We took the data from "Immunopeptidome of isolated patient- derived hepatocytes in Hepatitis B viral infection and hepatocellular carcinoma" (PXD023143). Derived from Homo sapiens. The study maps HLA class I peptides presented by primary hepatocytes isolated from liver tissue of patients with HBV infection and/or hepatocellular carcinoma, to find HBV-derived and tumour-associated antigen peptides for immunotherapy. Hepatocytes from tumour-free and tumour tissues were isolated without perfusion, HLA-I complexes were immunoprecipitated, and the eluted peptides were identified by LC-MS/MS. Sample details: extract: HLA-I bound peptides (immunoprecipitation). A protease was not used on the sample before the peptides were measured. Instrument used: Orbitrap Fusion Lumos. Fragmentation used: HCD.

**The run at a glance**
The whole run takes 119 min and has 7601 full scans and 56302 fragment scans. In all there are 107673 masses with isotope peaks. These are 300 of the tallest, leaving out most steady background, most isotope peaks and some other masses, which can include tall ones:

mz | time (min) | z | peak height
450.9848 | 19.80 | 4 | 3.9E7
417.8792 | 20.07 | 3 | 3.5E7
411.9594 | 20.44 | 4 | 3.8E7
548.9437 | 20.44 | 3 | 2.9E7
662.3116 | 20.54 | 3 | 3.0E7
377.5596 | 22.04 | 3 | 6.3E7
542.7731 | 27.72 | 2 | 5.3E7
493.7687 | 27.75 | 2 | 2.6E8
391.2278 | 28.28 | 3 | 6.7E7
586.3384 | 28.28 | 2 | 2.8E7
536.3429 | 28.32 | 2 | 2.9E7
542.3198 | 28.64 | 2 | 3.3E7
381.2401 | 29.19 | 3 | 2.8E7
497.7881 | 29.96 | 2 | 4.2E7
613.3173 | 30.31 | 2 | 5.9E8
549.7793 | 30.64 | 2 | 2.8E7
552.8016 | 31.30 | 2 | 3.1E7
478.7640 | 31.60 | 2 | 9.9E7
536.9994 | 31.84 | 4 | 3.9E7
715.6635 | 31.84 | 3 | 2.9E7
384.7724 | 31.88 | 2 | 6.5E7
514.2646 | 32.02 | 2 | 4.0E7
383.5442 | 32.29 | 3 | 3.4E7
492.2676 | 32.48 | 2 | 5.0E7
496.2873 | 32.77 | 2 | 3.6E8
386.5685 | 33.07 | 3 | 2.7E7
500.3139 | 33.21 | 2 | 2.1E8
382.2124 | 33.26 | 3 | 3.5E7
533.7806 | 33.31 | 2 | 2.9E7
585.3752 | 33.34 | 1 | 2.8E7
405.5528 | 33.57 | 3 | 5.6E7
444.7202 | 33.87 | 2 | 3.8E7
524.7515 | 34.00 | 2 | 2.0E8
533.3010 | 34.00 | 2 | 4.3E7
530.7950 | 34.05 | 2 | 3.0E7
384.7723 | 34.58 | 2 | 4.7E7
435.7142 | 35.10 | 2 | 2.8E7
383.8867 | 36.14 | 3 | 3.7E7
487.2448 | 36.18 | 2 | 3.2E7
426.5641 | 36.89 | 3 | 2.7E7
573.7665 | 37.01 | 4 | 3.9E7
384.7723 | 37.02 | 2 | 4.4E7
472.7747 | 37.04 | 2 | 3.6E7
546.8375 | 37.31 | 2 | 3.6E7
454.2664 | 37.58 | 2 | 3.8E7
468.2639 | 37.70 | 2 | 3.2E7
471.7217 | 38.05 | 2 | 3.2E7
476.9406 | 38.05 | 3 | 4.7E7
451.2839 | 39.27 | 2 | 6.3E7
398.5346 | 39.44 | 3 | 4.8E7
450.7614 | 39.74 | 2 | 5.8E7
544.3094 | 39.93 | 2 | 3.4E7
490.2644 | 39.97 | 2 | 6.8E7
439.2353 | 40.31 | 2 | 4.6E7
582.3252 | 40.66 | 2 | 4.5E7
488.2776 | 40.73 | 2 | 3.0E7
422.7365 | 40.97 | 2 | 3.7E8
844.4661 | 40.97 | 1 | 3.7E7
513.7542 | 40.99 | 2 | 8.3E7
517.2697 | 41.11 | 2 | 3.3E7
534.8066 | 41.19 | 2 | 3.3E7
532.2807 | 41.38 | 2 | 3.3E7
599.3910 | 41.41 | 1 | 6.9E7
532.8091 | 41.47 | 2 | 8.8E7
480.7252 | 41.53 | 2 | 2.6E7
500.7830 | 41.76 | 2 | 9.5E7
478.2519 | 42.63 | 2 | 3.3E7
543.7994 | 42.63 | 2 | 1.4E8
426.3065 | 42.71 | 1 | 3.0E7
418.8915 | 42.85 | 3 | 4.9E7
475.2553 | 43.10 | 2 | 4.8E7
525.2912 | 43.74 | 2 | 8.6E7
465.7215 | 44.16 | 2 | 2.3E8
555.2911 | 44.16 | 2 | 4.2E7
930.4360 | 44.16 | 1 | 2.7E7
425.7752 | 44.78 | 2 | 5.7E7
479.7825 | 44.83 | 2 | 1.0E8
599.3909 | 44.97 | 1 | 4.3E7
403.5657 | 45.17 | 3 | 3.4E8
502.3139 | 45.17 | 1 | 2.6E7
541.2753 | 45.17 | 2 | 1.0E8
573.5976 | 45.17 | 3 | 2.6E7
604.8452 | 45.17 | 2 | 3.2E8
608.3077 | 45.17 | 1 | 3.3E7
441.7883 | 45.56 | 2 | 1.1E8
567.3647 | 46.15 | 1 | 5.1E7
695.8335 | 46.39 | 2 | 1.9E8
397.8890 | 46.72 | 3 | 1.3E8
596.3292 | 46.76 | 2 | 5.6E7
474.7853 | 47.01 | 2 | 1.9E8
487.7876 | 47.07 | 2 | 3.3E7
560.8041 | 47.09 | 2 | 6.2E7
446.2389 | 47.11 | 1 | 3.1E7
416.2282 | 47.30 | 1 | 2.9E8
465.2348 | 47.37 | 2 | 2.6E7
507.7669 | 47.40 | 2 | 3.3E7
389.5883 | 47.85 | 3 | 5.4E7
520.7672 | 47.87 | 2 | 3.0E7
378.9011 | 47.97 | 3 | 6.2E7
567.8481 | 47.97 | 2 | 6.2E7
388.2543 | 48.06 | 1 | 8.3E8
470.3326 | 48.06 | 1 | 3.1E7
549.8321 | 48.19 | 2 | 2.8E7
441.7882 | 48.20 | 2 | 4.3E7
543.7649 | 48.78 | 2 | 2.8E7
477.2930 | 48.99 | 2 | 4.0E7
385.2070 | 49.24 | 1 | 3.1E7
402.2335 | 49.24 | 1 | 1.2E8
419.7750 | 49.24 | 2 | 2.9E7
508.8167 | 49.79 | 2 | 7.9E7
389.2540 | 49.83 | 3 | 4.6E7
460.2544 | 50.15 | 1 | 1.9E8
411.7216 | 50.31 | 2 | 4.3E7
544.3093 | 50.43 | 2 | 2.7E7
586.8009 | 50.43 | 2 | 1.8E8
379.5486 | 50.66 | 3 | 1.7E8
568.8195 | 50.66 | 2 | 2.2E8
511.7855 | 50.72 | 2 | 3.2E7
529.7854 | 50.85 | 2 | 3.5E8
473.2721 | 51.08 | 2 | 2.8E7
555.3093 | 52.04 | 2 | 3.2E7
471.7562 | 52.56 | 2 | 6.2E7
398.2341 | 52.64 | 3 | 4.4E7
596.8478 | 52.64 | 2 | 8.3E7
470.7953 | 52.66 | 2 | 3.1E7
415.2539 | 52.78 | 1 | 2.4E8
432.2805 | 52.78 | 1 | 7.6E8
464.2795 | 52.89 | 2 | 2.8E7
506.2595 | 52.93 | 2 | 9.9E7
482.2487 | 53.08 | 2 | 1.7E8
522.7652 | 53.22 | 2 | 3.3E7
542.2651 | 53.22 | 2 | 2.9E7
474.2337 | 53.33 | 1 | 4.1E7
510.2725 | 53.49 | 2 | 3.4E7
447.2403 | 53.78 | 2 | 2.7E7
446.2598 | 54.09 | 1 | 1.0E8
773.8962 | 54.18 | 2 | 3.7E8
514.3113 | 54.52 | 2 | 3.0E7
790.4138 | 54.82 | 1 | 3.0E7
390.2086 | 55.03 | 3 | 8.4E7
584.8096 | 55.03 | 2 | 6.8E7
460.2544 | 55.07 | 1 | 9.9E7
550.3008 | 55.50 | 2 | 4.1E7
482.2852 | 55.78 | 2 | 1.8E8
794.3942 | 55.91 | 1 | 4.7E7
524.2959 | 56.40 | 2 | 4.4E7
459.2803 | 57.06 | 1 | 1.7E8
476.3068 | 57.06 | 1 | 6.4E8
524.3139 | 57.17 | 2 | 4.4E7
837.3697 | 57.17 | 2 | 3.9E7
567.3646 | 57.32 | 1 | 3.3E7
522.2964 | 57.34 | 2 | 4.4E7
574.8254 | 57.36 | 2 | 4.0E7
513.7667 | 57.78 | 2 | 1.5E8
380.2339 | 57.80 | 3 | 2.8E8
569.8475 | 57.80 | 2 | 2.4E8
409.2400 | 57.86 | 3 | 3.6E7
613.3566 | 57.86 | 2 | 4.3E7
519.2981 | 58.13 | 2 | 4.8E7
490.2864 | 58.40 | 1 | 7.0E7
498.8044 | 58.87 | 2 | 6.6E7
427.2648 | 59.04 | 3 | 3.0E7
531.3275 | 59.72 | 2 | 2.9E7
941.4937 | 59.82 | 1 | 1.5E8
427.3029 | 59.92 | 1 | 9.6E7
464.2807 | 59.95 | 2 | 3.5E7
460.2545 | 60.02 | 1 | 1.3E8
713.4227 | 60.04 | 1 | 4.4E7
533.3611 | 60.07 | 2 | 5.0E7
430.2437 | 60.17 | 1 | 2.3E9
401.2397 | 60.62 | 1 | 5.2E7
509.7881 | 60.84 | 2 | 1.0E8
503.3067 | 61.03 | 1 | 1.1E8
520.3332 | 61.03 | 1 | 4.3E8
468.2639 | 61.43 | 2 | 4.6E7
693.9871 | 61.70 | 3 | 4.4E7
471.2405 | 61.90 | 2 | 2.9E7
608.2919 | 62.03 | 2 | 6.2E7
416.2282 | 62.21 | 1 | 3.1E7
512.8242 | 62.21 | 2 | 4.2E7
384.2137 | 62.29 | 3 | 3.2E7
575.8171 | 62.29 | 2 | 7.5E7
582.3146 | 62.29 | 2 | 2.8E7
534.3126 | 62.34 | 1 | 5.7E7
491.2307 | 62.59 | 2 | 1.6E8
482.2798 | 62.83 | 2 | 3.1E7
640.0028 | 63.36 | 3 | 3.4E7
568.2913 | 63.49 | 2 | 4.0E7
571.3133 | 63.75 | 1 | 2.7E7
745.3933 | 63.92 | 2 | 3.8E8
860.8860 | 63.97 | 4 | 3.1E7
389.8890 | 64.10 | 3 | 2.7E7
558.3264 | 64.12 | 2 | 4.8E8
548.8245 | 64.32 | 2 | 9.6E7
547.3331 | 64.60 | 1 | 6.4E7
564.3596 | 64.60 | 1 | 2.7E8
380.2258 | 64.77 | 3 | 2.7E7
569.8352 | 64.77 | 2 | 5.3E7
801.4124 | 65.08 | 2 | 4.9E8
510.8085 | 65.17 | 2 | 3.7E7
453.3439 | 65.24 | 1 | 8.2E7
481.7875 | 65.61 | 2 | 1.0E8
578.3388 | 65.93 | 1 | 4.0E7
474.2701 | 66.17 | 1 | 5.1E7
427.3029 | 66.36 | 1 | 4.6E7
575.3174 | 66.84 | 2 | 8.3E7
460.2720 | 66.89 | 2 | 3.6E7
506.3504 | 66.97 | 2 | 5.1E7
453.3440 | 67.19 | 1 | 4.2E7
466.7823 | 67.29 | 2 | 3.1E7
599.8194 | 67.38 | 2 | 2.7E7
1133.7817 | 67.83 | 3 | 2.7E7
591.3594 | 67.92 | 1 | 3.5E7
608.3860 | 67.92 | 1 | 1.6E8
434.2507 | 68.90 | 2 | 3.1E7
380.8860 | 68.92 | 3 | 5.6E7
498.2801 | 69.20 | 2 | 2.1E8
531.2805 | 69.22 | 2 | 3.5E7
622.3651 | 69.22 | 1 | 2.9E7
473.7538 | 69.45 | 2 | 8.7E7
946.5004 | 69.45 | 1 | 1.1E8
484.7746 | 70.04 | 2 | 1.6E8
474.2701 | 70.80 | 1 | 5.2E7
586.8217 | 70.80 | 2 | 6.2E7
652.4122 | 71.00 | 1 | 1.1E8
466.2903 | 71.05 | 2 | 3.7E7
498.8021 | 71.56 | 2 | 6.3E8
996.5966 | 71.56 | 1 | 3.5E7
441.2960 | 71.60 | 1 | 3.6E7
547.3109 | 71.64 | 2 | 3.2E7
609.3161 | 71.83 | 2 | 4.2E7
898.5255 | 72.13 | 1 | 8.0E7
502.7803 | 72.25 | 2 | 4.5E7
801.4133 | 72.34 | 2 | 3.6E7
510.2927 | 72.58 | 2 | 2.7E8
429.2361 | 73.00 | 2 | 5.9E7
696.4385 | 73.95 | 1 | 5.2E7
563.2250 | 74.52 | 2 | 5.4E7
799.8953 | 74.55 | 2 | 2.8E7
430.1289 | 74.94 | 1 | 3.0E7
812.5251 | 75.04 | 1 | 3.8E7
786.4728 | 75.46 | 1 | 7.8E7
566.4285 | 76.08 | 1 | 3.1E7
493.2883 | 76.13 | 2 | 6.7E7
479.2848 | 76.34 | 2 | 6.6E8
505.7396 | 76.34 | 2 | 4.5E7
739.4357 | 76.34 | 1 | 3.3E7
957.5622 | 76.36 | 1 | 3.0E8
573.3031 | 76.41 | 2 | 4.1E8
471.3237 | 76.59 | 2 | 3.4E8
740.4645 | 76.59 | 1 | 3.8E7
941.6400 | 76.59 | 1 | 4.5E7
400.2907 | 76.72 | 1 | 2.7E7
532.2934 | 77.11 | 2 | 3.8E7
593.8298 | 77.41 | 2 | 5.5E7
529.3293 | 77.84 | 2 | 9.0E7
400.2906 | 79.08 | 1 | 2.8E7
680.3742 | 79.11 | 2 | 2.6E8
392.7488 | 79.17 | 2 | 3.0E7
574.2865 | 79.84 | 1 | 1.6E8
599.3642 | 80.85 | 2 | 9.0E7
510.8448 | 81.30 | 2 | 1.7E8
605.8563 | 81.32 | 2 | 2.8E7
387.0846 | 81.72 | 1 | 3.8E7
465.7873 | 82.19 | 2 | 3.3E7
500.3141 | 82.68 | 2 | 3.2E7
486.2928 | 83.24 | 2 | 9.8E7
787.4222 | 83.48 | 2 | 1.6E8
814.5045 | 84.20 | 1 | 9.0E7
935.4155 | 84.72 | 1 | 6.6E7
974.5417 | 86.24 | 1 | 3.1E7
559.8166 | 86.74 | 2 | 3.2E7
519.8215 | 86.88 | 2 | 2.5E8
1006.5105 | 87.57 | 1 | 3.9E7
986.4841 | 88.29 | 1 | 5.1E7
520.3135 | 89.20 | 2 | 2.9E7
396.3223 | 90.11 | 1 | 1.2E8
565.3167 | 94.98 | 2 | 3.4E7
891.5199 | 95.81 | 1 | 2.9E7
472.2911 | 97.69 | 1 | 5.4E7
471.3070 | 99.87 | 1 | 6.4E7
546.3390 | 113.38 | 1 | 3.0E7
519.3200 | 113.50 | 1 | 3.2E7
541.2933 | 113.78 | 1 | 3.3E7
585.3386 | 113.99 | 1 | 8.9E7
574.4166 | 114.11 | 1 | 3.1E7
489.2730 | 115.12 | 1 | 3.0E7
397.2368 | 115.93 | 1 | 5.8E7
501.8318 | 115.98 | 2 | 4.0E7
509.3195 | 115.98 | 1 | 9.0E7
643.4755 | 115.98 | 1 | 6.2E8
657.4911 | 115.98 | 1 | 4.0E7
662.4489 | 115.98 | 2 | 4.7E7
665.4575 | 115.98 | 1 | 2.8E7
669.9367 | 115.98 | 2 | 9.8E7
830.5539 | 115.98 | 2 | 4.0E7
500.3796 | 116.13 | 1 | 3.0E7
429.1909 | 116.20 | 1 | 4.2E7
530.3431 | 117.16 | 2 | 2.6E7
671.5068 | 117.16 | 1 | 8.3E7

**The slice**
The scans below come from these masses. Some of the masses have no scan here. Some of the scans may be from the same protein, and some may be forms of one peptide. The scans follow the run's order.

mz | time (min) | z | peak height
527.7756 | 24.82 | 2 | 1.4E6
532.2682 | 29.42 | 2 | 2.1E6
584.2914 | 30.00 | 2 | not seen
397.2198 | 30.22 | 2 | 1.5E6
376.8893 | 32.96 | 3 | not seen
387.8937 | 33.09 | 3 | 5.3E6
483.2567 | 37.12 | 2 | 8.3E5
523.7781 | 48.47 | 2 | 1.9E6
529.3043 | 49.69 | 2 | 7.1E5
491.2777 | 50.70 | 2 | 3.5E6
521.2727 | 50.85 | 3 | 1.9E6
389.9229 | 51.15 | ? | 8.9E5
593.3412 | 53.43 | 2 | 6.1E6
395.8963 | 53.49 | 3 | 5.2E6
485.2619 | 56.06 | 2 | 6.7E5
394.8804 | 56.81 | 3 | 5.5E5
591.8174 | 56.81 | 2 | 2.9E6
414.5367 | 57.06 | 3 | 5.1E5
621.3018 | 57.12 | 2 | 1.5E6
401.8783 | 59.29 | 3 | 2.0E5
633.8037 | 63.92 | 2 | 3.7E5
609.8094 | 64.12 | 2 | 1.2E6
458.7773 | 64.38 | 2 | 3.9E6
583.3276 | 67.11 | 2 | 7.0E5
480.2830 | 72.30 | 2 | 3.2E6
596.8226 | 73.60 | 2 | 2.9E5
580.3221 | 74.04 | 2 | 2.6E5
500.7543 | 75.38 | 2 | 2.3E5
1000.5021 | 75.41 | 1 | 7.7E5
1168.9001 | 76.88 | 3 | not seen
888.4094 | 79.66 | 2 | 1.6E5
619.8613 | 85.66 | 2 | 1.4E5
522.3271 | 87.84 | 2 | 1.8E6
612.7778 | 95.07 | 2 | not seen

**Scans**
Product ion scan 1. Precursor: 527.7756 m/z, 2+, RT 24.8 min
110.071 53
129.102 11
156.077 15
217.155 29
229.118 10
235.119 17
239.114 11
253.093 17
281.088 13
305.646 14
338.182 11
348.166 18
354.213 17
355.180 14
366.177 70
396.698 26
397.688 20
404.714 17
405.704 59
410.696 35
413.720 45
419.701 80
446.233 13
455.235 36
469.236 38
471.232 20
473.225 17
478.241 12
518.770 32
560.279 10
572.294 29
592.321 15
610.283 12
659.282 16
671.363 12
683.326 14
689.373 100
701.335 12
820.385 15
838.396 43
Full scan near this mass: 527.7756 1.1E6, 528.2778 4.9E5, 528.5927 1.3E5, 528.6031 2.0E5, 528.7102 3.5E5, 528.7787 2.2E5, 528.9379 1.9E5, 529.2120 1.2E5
Explained peaks: y2 (217.16), y3 (354.21), y5 (592.32), y6 (689.37), y7++ (413.72), y8++ (471.23), b2 (229.12), b3 (366.18), b6 (701.34), b7 (838.40), b7++ (419.70), b8++ (469.24), y6-H2O (671.36), y7-H2O++ (404.71), b3-H2O (348.17), b6-H2O (683.33), b7-H2O (820.39), b7-H2O++ (410.70), a3 (338.18), p-H2O++ (518.77), int HP (235.12), int HT (239.11), int DH (253.09), int HPHT (473.23), int PHTHV (572.29), imm H (110.07)
Interpretation: IDHPHTHVV
Estimated probability: 99%
From: Cyclin-T1 (CCNT1, O60563)

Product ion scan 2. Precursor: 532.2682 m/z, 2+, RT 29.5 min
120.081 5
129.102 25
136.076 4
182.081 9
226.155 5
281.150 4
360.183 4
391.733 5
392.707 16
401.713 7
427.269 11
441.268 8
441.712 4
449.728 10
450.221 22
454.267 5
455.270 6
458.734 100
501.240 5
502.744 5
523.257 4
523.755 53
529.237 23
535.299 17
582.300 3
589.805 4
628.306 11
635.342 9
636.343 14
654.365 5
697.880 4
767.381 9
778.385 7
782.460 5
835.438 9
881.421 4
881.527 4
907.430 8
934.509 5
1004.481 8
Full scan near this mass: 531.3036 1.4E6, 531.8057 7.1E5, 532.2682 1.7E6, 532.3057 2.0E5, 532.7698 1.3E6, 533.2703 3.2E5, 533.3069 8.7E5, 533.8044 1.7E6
Explained peaks: y4 (535.30), y6 (778.39), y7 (907.43), b4 (529.24), b5 (628.31), b6++ (392.71), b7++ (449.73), b6-NH3 (767.38), b7-NH3 (881.42), a4 (501.24), p-NH3++ (523.76), imm F (120.08)
Interpretation: RENEVRNF
Estimated probability: 99%
From: Ethanolamine kinase 2 (ETNK2, Q9NVF9)

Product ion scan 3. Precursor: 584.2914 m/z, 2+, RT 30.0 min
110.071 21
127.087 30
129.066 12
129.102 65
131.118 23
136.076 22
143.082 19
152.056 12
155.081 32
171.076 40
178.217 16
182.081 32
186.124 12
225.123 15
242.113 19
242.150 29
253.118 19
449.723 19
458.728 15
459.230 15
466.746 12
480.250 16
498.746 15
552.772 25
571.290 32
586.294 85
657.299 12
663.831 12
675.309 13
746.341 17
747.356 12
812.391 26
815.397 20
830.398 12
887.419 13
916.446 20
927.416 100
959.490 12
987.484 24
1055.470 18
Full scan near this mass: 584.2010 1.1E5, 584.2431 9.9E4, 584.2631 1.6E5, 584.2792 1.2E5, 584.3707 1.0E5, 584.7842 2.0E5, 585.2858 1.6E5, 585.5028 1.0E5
Explained peaks: -
Interpretation: no peptide assigned

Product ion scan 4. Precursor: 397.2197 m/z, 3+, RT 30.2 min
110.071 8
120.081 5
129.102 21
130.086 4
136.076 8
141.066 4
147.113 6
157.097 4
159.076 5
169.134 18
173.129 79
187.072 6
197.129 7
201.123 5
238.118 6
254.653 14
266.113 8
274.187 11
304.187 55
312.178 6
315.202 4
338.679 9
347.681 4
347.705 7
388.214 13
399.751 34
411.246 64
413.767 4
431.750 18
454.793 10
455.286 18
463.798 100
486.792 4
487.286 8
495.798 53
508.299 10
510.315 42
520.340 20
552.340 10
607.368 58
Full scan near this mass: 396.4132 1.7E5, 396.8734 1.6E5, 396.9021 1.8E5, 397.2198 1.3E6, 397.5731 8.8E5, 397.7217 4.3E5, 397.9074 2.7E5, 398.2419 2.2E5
Explained peaks: y3 (411.25), y4 (510.32), y5 (607.37), y5++ (304.19), b2 (157.10), a2 (129.10), imm H (110.07)
Interpretation: GVPTGNGPVRHV
Estimated probability: 60%
From: NHS-like protein 1 (NHSL1, Q5SYE7), if the peptide is right

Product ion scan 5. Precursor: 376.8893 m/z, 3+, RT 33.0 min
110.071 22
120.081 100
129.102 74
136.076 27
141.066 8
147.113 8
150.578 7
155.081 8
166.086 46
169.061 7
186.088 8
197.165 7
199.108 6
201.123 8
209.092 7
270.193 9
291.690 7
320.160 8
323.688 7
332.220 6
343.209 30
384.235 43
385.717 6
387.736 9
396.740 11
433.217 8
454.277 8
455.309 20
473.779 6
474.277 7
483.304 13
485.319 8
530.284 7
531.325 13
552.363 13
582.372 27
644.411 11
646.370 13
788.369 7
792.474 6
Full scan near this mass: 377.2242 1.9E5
Explained peaks: y1 (166.09), y3 (320.16), b4 (455.31), b5 (552.36), b6-NH3++ (332.22), b7-NH3 (792.47), b7-NH3++ (396.74), b9-NH3++ (473.78), imm F (120.08), b9-NH3++ isotope (474.28)
Interpretation: KLRGPKEPGF
Estimated probability: 90%
From: Trinucleotide repeat-containing gene 18 protein (TNRC18, O15417)

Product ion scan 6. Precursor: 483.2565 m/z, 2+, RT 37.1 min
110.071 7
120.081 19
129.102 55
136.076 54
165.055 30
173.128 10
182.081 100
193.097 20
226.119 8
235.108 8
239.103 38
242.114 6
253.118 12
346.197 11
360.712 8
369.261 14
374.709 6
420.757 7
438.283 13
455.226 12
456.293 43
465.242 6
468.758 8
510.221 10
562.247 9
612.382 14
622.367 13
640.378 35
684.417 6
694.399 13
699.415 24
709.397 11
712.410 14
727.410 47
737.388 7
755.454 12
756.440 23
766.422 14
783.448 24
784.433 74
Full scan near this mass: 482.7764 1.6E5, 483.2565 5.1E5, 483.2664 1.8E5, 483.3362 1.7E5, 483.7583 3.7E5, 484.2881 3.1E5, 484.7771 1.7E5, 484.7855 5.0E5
Explained peaks: y1 (182.08), y2 (239.10), y5 (510.22), b3 (369.26), b4 (456.29), b6 (640.38), b7 (727.41), b8 (784.43), b4-H2O (438.28), b6-H2O (622.37), b7-H2O (709.40), b8-H2O (766.42), a6 (612.38), a7 (699.42), a8 (756.44), imm Y (136.08)
Interpretation: RVISPSSGY
Estimated probability: 99%
From: NHS-like protein 1 (NHSL1, Q5SYE7)

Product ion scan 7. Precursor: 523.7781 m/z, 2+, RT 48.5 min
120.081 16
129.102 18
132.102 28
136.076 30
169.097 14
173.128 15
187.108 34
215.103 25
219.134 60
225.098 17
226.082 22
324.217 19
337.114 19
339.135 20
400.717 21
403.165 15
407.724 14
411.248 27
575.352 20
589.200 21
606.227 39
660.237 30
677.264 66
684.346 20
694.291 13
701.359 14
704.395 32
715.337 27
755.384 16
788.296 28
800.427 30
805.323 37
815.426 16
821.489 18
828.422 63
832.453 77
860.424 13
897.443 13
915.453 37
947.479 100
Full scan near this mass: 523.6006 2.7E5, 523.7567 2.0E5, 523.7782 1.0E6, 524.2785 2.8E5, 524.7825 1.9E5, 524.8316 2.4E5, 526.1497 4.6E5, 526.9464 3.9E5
Explained peaks: y1 (132.10), y2 (219.13), y5 (575.35), y6 (704.40), y7 (832.45), y8 (947.48), b2 (215.10), b6 (715.34), b7 (828.42), b8 (915.45), y7-NH3 (815.43), y7-H2O++ (407.72), b8-H2O (897.44), a2 (187.11), a7 (800.43)
Interpretation: VDQERSLSL
Estimated probability: 99%
From: Trinucleotide repeat-containing gene 18 protein (TNRC18, O15417)

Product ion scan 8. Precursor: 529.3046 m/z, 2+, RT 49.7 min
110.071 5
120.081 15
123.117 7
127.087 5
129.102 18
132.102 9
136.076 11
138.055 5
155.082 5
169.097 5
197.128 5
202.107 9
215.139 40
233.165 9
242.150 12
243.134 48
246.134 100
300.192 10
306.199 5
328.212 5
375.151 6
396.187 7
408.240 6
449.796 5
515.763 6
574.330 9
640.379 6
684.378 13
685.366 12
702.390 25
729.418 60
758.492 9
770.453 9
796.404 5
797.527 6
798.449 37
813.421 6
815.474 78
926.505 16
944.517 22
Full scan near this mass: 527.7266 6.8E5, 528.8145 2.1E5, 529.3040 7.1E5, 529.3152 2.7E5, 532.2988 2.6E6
Explained peaks: y1 (132.10), y5 (574.33), y6 (702.39), y7 (815.47), y7++ (408.24), y8 (944.52), b2 (243.13), b5 (640.38), b7 (798.45), b8 (926.51), y2-H2O (242.15), y6-H2O (684.38), y6-NH3 (685.37), a2 (215.14), a7 (770.45)
Interpretation: LELQRSAQL
Estimated probability: 99%
From: Trinucleotide repeat-containing gene 18 protein (TNRC18, O15417)

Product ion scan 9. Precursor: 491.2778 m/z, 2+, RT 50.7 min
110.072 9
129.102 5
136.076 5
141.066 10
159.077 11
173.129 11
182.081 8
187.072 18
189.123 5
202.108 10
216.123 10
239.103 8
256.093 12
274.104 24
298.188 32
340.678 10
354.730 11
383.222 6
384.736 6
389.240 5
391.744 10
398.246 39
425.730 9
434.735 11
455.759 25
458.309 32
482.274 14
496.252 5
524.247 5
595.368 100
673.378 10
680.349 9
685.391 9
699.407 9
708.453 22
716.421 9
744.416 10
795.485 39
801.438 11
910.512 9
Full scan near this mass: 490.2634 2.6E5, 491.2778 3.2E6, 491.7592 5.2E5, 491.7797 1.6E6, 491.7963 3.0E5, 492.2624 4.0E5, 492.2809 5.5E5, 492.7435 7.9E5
Explained peaks: y2 (189.12), y4 (458.31), y5 (595.37), y5++ (298.19), y6 (708.45), y6++ (354.73), y7 (795.49), y7++ (398.25), y8 (910.51), y8++ (455.76), b2 (187.07), b3 (274.10), b5 (524.25), b6 (680.35), b6++ (340.68), b8++ (425.73), y7-H2O++ (389.24), b3-H2O (256.09), a2 (159.08), a5 (496.25), p-H2O++ (482.27), imm H (110.07)
Interpretation: ADSLHRLGL
Estimated probability: 99%
From: Tuberin (TSC2, P49815)

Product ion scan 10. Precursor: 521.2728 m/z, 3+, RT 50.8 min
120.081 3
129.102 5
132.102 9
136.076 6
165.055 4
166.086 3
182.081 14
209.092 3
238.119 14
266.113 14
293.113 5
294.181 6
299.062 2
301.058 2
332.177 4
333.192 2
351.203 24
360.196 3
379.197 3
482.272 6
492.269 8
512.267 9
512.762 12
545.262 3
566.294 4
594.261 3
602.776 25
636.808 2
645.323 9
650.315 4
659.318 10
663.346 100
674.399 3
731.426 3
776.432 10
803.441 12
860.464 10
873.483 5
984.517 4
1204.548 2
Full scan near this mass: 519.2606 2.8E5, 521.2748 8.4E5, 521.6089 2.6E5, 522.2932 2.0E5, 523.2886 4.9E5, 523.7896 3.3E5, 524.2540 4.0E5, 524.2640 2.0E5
Explained peaks: y1 (132.10), b10++ (545.26), b11 (1204.55), b11++ (602.78), b12++ (659.32), b11-NH3++ (594.26), b12-H2O++ (650.32)
Interpretation: KGSSKQQSEEDLLL
Estimated probability: 90%
From: Translocon-associated protein subunit gamma (SSR3, Q9UNL2)

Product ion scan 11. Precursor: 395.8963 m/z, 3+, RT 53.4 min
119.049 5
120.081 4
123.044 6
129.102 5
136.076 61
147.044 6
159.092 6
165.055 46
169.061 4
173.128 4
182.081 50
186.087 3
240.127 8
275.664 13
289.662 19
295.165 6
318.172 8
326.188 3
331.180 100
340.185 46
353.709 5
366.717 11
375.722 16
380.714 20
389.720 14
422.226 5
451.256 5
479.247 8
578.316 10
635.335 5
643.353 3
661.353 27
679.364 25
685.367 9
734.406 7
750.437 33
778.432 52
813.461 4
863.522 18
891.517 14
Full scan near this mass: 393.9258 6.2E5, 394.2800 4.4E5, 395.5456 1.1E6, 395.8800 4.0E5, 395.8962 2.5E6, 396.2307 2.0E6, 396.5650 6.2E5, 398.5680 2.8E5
Explained peaks: y1 (182.08), y2 (295.17), y8++ (451.26), b3 (422.23), b4 (479.25), b4++ (240.13), b5 (578.32), b5++ (289.66), b6 (679.36), b6++ (340.19), b7 (778.43), b7++ (389.72), b8 (891.52), b6-H2O (661.35), b6-H2O++ (331.18), b7-H2O++ (380.71), a7 (750.44), a8 (863.52), imm Y (136.08)
Interpretation: RQHGVTVILY
Estimated probability: 99%
From: Long-chain fatty acid transport protein 5 (SLC27A5, Q9Y2P5)

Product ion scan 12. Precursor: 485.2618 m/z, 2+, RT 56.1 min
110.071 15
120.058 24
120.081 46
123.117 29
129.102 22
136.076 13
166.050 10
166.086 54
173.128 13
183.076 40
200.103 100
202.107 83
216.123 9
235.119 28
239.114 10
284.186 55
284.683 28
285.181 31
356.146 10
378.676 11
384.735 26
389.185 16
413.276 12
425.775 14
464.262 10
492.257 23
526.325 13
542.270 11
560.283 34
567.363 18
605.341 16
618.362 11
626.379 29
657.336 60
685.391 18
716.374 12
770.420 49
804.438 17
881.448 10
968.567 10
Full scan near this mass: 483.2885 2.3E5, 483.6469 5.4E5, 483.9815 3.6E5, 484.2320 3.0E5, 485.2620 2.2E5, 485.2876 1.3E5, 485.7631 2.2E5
Explained peaks: y1 (166.09), y5 (560.28), y6 (657.34), y7 (770.42), b2 (200.10), b8 (804.44), y5-H2O (542.27), y8-NH3 (881.45), b2-NH3 (183.08), int PH (235.12), int HT (239.11), int PHTGV (492.26), imm H (110.07), imm F (120.08)
Interpretation: AQLPHTGVF
Estimated probability: 95%
From: Macrosialin (CD68, P34810)

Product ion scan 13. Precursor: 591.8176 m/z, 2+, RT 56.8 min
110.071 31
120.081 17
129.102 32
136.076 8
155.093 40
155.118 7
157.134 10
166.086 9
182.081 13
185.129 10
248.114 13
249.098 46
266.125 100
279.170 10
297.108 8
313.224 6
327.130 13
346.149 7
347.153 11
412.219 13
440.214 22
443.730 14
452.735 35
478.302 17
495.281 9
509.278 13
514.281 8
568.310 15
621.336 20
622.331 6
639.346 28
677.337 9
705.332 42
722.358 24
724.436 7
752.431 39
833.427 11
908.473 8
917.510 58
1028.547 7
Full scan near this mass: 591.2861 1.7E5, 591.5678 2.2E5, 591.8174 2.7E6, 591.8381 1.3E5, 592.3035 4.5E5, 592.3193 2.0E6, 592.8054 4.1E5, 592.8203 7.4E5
Explained peaks: y1 (166.09), y2 (279.17), y4 (478.30), y8 (917.51), b2 (266.13), b6 (705.33), b7 (833.43), b8++ (452.74), b9++ (509.28), y9-NH3 (1028.55), y9-H2O++ (514.28), b2-H2O (248.11), b2-NH3 (249.10), b3-NH3 (346.15), b8-H2O++ (443.73), a6 (677.34), int AL-CO (157.13), int AL (185.13), int IKA (313.22), int PDN (327.13), int PDNI (440.21), int PDNIK (568.31), int PDNIKA (639.35), imm H (110.07), imm F (120.08)
Interpretation: HQPDNIKALF
Estimated probability: 99%
From: Peptidyl-prolyl cis-trans isomerase FKBP8 (FKBP8, Q14318)

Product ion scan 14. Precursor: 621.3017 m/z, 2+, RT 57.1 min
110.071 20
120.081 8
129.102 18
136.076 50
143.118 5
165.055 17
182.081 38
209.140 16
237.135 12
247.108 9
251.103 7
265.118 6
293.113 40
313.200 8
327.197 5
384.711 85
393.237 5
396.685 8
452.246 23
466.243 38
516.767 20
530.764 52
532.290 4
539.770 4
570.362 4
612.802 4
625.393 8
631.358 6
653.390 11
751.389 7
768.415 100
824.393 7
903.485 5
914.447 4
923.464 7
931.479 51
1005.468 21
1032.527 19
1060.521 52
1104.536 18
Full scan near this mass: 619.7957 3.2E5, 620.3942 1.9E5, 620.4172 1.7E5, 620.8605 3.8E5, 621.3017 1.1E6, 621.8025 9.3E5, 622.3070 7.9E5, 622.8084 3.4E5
Explained peaks: y1 (182.08), y7 (1005.47), y8 (1104.54), b2 (237.14), b3 (393.24), b5 (653.39), b5++ (327.20), b6 (768.42), b6++ (384.71), b7 (931.48), b7++ (466.24), b8 (1060.52), b8++ (530.76), y2-H2O (293.11), b6-NH3 (751.39), b7-NH3 (914.45), a2 (209.14), a5 (625.39), a7 (903.49), a8 (1032.53), int RFID (532.29), imm H (110.07), imm F (120.08), imm Y (136.08)
Interpretation: HVRFIDYEY
Estimated probability: 99%
From: Ethanolamine kinase 2 (ETNK2, Q9NVF9)

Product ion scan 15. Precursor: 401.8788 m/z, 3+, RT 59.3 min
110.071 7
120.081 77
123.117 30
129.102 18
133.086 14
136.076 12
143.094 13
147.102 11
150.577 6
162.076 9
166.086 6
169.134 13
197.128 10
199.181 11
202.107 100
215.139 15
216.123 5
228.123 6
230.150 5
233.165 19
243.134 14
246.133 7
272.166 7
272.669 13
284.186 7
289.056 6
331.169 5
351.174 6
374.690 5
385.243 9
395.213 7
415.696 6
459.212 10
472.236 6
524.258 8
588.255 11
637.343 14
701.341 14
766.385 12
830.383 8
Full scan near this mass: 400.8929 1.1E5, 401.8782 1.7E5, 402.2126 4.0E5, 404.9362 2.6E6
Explained peaks: y3 (459.21), y4 (588.26), y5 (701.34), y5++ (351.17), y6 (830.38), y6++ (415.70), y7++ (472.24), y3-CH4SO (395.21), y4-CH4SO (524.26), y5-CH4SO (637.34), y6-CH4SO (766.39), a2 (233.17), imm H (110.07), imm F (120.08)
Interpretation: FLLELEHRM[+15.9949]
Estimated probability: 99%
From: Ephexin-1 (NGEF, Q8N5V2)

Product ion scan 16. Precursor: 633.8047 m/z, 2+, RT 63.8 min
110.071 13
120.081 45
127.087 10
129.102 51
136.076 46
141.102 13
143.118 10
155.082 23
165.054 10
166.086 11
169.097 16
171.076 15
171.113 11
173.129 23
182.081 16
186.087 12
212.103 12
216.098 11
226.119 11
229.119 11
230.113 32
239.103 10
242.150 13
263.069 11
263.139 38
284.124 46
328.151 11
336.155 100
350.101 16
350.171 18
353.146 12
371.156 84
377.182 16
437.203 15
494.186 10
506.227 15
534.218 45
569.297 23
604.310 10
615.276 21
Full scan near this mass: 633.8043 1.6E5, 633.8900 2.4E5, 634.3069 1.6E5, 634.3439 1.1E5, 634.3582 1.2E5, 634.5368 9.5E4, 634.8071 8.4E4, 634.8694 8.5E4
Explained peaks: y1 (182.08), y2 (239.10), y3 (336.16), y4 (437.20), b2 (230.11), b3 (377.18), b5 (604.31), b2-H2O (212.10), int PET (328.15), imm F (120.08), imm Y (136.08)
Interpretation: TQFINPETPGY
Estimated probability: 99%
From: Septin-2 (SEPTIN2, Q15019)

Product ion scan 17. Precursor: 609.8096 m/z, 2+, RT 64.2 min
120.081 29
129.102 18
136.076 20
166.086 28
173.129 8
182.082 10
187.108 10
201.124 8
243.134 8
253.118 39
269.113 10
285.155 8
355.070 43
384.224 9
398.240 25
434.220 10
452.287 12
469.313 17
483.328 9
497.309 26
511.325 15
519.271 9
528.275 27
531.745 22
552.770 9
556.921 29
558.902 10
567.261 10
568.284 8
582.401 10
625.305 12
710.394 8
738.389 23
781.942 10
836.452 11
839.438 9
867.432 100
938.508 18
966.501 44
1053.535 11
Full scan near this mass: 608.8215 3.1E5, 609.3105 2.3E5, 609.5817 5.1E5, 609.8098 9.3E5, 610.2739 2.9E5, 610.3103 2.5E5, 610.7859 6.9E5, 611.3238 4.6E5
Explained peaks: y1 (166.09), y2 (253.12), b5 (568.28), b6 (625.31), b7 (738.39), b8 (867.43), b8++ (434.22), b9 (966.50), b10 (1053.54), a7 (710.39), a8 (839.44), a9 (938.51), int VS (187.11), int LE (243.13), imm F (120.08)
Interpretation: RQGPEGLEVSF
Estimated probability: 99%
From: Ribonuclease H2 subunit C (RNASEH2C, Q8TDP1)

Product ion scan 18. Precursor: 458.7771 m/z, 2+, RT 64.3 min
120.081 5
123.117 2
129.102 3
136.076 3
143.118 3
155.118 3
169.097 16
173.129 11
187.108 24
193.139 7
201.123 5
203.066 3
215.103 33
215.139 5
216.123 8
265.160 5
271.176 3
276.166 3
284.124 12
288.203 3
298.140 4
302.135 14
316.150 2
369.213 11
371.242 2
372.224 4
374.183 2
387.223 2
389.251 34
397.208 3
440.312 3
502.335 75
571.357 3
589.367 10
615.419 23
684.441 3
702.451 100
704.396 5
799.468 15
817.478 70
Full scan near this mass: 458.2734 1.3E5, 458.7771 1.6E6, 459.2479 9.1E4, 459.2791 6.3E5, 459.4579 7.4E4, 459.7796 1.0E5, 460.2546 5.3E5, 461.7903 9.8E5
Explained peaks: y2 (288.20), y3 (389.25), y4 (502.34), y5 (615.42), y6 (702.45), y7 (817.48), b2 (215.10), b3 (302.14), y2-NH3 (271.18), y3-H2O (371.24), y3-NH3 (372.22), y6-H2O (684.44), y7-H2O (799.47), b3-H2O (284.12), b4-H2O (397.21), a2 (187.11), int SL-CO (173.13), int SL (201.12), int DS (203.07), int IT (215.14), int DSL-H2O (298.14), int DSL (316.15)
Interpretation: VDSLITRL
Estimated probability: 99%
From: Serine/threonine-protein phosphatase PP1-beta catalytic subunit (PPP1CB, P62140)

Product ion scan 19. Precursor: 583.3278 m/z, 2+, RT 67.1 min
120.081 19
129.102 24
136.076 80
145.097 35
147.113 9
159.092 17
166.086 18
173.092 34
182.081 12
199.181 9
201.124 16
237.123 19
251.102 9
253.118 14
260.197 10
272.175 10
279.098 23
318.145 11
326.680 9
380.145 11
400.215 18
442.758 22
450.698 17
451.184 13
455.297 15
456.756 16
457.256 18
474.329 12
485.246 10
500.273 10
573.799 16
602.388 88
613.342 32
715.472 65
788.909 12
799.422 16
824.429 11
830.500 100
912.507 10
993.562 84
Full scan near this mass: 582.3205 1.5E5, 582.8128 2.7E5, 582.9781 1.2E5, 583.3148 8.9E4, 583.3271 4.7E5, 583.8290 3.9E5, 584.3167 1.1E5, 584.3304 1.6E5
Explained peaks: y1 (147.11), y2 (260.20), y4 (474.33), y6 (602.39), y7 (715.47), y8 (830.50), y9 (993.56), b2 (173.09), b4 (451.18), y1-H2O (129.10), b3-H2O (318.15), a2 (145.10), int YD-CO (251.10), int YD (279.10), int TYD (380.15), imm Y (136.08)
Interpretation: ATYDLGATLLK
Estimated probability: 99%
From: Thyroxine-binding globulin (SERPINA7, P05543)

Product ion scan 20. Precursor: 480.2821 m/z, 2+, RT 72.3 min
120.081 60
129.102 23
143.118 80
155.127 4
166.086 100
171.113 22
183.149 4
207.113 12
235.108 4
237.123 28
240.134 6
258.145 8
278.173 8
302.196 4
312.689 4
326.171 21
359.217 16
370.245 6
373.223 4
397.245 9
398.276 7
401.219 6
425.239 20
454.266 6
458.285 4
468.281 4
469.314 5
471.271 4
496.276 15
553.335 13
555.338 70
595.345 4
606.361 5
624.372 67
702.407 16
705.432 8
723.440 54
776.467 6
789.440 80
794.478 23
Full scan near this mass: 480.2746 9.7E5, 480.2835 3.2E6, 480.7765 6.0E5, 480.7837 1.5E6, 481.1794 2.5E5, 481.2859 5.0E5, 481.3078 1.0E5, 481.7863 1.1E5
Explained peaks: y1 (166.09), y2 (237.12), b2 (171.11), b6 (624.37), b6++ (312.69), b7 (723.44), b8 (794.48), b6-H2O (606.36), b7-H2O (705.43), b8-H2O (776.47), a2 (143.12), int PLD (326.17), int PLDV (425.24), int KPLD (454.27), int PLDVA (496.28), imm F (120.08)
Interpretation: GLKPLDVAF
Estimated probability: 99%
From: Septin-2 (SEPTIN2, Q15019)

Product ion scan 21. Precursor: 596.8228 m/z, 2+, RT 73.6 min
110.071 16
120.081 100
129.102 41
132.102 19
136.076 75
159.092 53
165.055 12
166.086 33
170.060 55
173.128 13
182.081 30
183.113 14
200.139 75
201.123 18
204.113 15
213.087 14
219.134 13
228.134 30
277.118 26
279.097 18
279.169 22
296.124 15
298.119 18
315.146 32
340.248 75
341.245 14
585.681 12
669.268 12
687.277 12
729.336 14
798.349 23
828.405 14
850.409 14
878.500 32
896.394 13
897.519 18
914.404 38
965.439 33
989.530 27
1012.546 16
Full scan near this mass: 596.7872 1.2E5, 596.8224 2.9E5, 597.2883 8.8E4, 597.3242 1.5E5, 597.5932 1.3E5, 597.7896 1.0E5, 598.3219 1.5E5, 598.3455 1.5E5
Explained peaks: y1 (182.08), y2 (296.12), y7 (878.50), b2 (315.15), b7 (897.52), y2-NH3 (279.10), y8-NH3 (989.53), b2-NH3 (298.12), imm Y (136.08), imm W (159.09)
Interpretation: WQVKLLENY
Estimated probability: 90%
From: tRNA (34-2'-O)-methyltransferase regulator WDR6 (WDR6, Q9NNW5)

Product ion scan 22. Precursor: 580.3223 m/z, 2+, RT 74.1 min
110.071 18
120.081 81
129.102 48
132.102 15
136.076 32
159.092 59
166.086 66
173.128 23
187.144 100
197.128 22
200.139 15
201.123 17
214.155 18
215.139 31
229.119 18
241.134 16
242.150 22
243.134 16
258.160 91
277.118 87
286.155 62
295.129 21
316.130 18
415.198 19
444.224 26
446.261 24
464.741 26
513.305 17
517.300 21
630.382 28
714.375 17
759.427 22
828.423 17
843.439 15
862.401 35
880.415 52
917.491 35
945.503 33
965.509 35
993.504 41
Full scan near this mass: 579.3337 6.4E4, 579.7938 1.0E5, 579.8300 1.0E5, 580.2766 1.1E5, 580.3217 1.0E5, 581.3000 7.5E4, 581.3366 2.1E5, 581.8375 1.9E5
Explained peaks: y4 (446.26), y5 (517.30), y6 (630.38), y7 (759.43), y8 (945.50), b2 (215.14), b6 (714.38), y2-H2O (229.12), y8-NH3++ (464.74), b2-H2O (197.13), a2 (187.14), imm W (159.09)
Interpretation: TLWEIAKAEV
Estimated probability: 99%
From: Cytoplasmic dynein 2 light intermediate chain 1 (DYNC2LI1, Q8TCX1)

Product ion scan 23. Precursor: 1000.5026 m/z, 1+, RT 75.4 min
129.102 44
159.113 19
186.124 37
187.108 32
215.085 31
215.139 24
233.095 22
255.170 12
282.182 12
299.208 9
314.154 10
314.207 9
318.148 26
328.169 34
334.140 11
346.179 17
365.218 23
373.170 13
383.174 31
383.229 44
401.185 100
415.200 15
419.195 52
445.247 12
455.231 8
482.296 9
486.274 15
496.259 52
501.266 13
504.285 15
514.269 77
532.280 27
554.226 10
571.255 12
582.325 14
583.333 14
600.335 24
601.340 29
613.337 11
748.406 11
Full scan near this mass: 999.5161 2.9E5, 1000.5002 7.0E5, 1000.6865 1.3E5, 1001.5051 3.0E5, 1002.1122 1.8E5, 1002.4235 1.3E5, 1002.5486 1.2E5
Explained peaks: b2 (187.11), b3 (318.15), b4 (419.20), b5 (532.28), b4-H2O (401.19), b5-H2O (514.27), b6-H2O (613.34), a2 (159.11), a5 (504.29), int TLV (314.21), int MTL-H2O (328.17), int MTL (346.18), int VMTL (445.25)
Interpretation: SVMTLVSTY
Estimated probability: 99%
From: Translocon-associated protein subunit gamma (SSR3, Q9UNL2)

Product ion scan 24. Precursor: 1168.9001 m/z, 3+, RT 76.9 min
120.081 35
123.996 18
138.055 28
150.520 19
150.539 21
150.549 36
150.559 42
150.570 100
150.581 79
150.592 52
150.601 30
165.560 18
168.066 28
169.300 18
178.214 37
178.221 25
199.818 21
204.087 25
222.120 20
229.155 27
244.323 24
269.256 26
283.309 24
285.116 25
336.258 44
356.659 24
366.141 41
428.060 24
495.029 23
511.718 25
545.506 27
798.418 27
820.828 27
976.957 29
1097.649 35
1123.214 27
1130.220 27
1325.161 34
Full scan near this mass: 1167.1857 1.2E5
Explained peaks: -
Interpretation: no reliable match

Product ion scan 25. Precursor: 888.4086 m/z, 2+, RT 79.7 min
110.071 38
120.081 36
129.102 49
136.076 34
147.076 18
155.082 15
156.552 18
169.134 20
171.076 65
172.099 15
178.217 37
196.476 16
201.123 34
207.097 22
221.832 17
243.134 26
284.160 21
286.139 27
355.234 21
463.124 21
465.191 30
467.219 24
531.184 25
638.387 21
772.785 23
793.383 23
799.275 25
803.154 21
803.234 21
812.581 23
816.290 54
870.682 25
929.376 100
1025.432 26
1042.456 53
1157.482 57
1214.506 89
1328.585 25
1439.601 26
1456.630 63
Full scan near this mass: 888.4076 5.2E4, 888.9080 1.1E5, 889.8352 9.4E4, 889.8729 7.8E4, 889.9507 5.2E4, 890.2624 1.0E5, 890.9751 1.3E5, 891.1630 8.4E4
Explained peaks: y2 (207.10), b4 (531.18), b7 (816.29), b8 (929.38), b8++ (465.19), b9 (1042.46), b10 (1157.48), b11 (1214.51), b13 (1456.63), b9-NH3 (1025.43), b13-NH3 (1439.60), int LS (201.12), int LE (243.13), int LDG (286.14), imm H (110.07), imm Y (136.08)
Interpretation: HDYDGNNLLDGLELST
Estimated probability: 99%
From: Multiple coagulation factor deficiency protein 2 (MCFD2, Q8NI22)

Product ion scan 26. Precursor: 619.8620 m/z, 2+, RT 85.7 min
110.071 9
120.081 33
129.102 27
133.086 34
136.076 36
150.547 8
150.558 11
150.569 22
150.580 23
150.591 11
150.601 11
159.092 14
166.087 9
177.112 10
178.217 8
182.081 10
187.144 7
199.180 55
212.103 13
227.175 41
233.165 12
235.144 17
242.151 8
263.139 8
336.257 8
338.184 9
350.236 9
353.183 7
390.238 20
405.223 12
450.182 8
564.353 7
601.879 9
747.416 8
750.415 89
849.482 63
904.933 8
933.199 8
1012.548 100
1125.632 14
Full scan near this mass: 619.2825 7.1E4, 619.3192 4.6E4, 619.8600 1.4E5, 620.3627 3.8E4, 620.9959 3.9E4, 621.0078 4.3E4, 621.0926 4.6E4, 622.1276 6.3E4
Explained peaks: y1 (182.08), y2 (338.18), y4 (564.35), y6 (750.42), y7 (849.48), y8 (1012.55), y9 (1125.63), b2 (227.18), b3 (390.24), a2 (199.18), int YV-CO (235.14), int YV (263.14), imm Y (136.08)
Interpretation: ILYVGELLRY
Estimated probability: 99%
From: Long-chain fatty acid transport protein 5 (SLC27A5, Q9Y2P5)

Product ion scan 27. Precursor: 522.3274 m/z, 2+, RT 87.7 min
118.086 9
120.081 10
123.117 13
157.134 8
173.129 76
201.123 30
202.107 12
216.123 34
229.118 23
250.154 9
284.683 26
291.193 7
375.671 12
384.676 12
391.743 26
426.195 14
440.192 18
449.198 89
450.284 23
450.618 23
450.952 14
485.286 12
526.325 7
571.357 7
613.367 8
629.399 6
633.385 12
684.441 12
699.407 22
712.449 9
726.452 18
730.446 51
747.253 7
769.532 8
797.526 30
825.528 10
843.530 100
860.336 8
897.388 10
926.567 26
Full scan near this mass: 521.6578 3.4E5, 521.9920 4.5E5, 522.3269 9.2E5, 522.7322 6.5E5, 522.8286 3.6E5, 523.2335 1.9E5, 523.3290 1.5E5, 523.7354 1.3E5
Explained peaks: y1 (118.09), y5 (629.40), y6 (730.45), y7 (843.53), b2 (201.12), b5 (571.36), b6 (684.44), b7 (797.53), b8 (926.57), y2-H2O (229.12), a2 (173.13), a7 (769.53)
Interpretation: SLITRLLEV
Estimated probability: 99%
From: Serine/threonine-protein phosphatase PP1-beta catalytic subunit (PPP1CB, P62140)

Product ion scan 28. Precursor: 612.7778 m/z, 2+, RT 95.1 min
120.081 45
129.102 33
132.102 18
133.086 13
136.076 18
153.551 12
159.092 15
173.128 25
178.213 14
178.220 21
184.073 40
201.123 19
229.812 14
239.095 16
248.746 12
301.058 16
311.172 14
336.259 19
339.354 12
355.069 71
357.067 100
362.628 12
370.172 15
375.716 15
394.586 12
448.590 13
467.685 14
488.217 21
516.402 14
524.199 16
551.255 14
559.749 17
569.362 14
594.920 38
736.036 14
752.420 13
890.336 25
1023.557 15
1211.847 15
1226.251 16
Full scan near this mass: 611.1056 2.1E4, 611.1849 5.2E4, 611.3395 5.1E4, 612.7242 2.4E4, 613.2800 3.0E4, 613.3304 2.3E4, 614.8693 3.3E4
Explained peaks: -
Interpretation: unassigned

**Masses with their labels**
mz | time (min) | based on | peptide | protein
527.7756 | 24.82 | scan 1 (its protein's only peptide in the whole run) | IDHPHTHVV | CCNT1 (rests on one peptide)
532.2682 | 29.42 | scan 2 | RENEVRNF | ETNK2
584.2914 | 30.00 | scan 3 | unknown | -
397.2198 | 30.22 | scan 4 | GVPTGNGPVRHV (uncertain) | NHSL1, if the peptide is right
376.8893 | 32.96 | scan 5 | KLRGPKEPGF | TNRC18
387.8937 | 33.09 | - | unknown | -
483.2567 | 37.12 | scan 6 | RVISPSSGY | NHSL1
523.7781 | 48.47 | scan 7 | VDQERSLSL | TNRC18
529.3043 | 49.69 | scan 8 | LELQRSAQL | TNRC18
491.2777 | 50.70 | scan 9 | ADSLHRLGL | TSC2
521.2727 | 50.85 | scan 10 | KGSSKQQSEEDLLL | SSR3
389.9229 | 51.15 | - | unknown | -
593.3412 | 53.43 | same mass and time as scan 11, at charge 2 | RQHGVTVILY | SLC27A5
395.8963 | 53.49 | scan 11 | RQHGVTVILY | SLC27A5
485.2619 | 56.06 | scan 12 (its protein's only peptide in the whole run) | AQLPHTGVF | CD68 (rests on one peptide)
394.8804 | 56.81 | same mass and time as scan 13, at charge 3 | HQPDNIKALF | FKBP8
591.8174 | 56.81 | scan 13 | HQPDNIKALF | FKBP8
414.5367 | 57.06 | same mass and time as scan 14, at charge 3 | HVRFIDYEY | ETNK2
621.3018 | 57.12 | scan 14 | HVRFIDYEY | ETNK2
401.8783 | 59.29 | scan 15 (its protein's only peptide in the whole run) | FLLELEHRM[+15.9949] | NGEF (rests on one peptide)
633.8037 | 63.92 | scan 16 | TQFINPETPGY | SEPTIN2
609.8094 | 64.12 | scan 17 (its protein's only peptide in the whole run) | RQGPEGLEVSF | RNASEH2C (rests on one peptide)
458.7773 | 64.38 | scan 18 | VDSLITRL | PPP1CB
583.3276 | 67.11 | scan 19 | ATYDLGATLLK | SERPINA7
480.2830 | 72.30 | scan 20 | GLKPLDVAF | SEPTIN2
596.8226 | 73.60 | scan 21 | WQVKLLENY | WDR6
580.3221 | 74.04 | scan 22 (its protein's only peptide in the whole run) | TLWEIAKAEV | DYNC2LI1 (rests on one peptide)
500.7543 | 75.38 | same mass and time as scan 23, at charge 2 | SVMTLVSTY | SSR3
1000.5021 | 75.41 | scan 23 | SVMTLVSTY | SSR3
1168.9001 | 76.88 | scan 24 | unknown | -
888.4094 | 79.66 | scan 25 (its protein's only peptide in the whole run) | HDYDGNNLLDGLELST | MCFD2 (rests on one peptide)
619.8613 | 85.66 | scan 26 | ILYVGELLRY | SLC27A5
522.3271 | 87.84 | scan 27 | SLITRLLEV | PPP1CB
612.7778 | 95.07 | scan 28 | unknown | -

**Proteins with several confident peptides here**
- Scans 2 and 14: 2 peptides of Ethanolamine kinase 2 (ETNK2, Q9NVF9). These scans cover residues 124-131 and 263-271 of its 386 residues.
- Scans 5, 7 and 8: 3 peptides of Trinucleotide repeat-containing gene 18 protein (TNRC18, O15417). These scans cover residues 705-713, 924-932 and 1973-1982 of its 2968 residues.
- Scans 10 and 23: 2 peptides of Translocon-associated protein subunit gamma (SSR3, Q9UNL2). These scans cover residues 4-17 and 63-71 of its 185 residues.
- Scans 11 and 26: 2 peptides of Long-chain fatty acid transport protein 5 (SLC27A5, Q9Y2P5). These scans cover residues 372-388 of its 690 residues.
- Scans 16 and 20: 2 peptides of Septin-2 (SEPTIN2, Q15019). These scans cover residues 7-17 and 159-167 of its 361 residues.
- Scans 18 and 27: 2 peptides of Serine/threonine-protein phosphatase PP1-beta catalytic subunit (PPP1CB, P62140). These scans cover residues 8-18 of its 327 residues.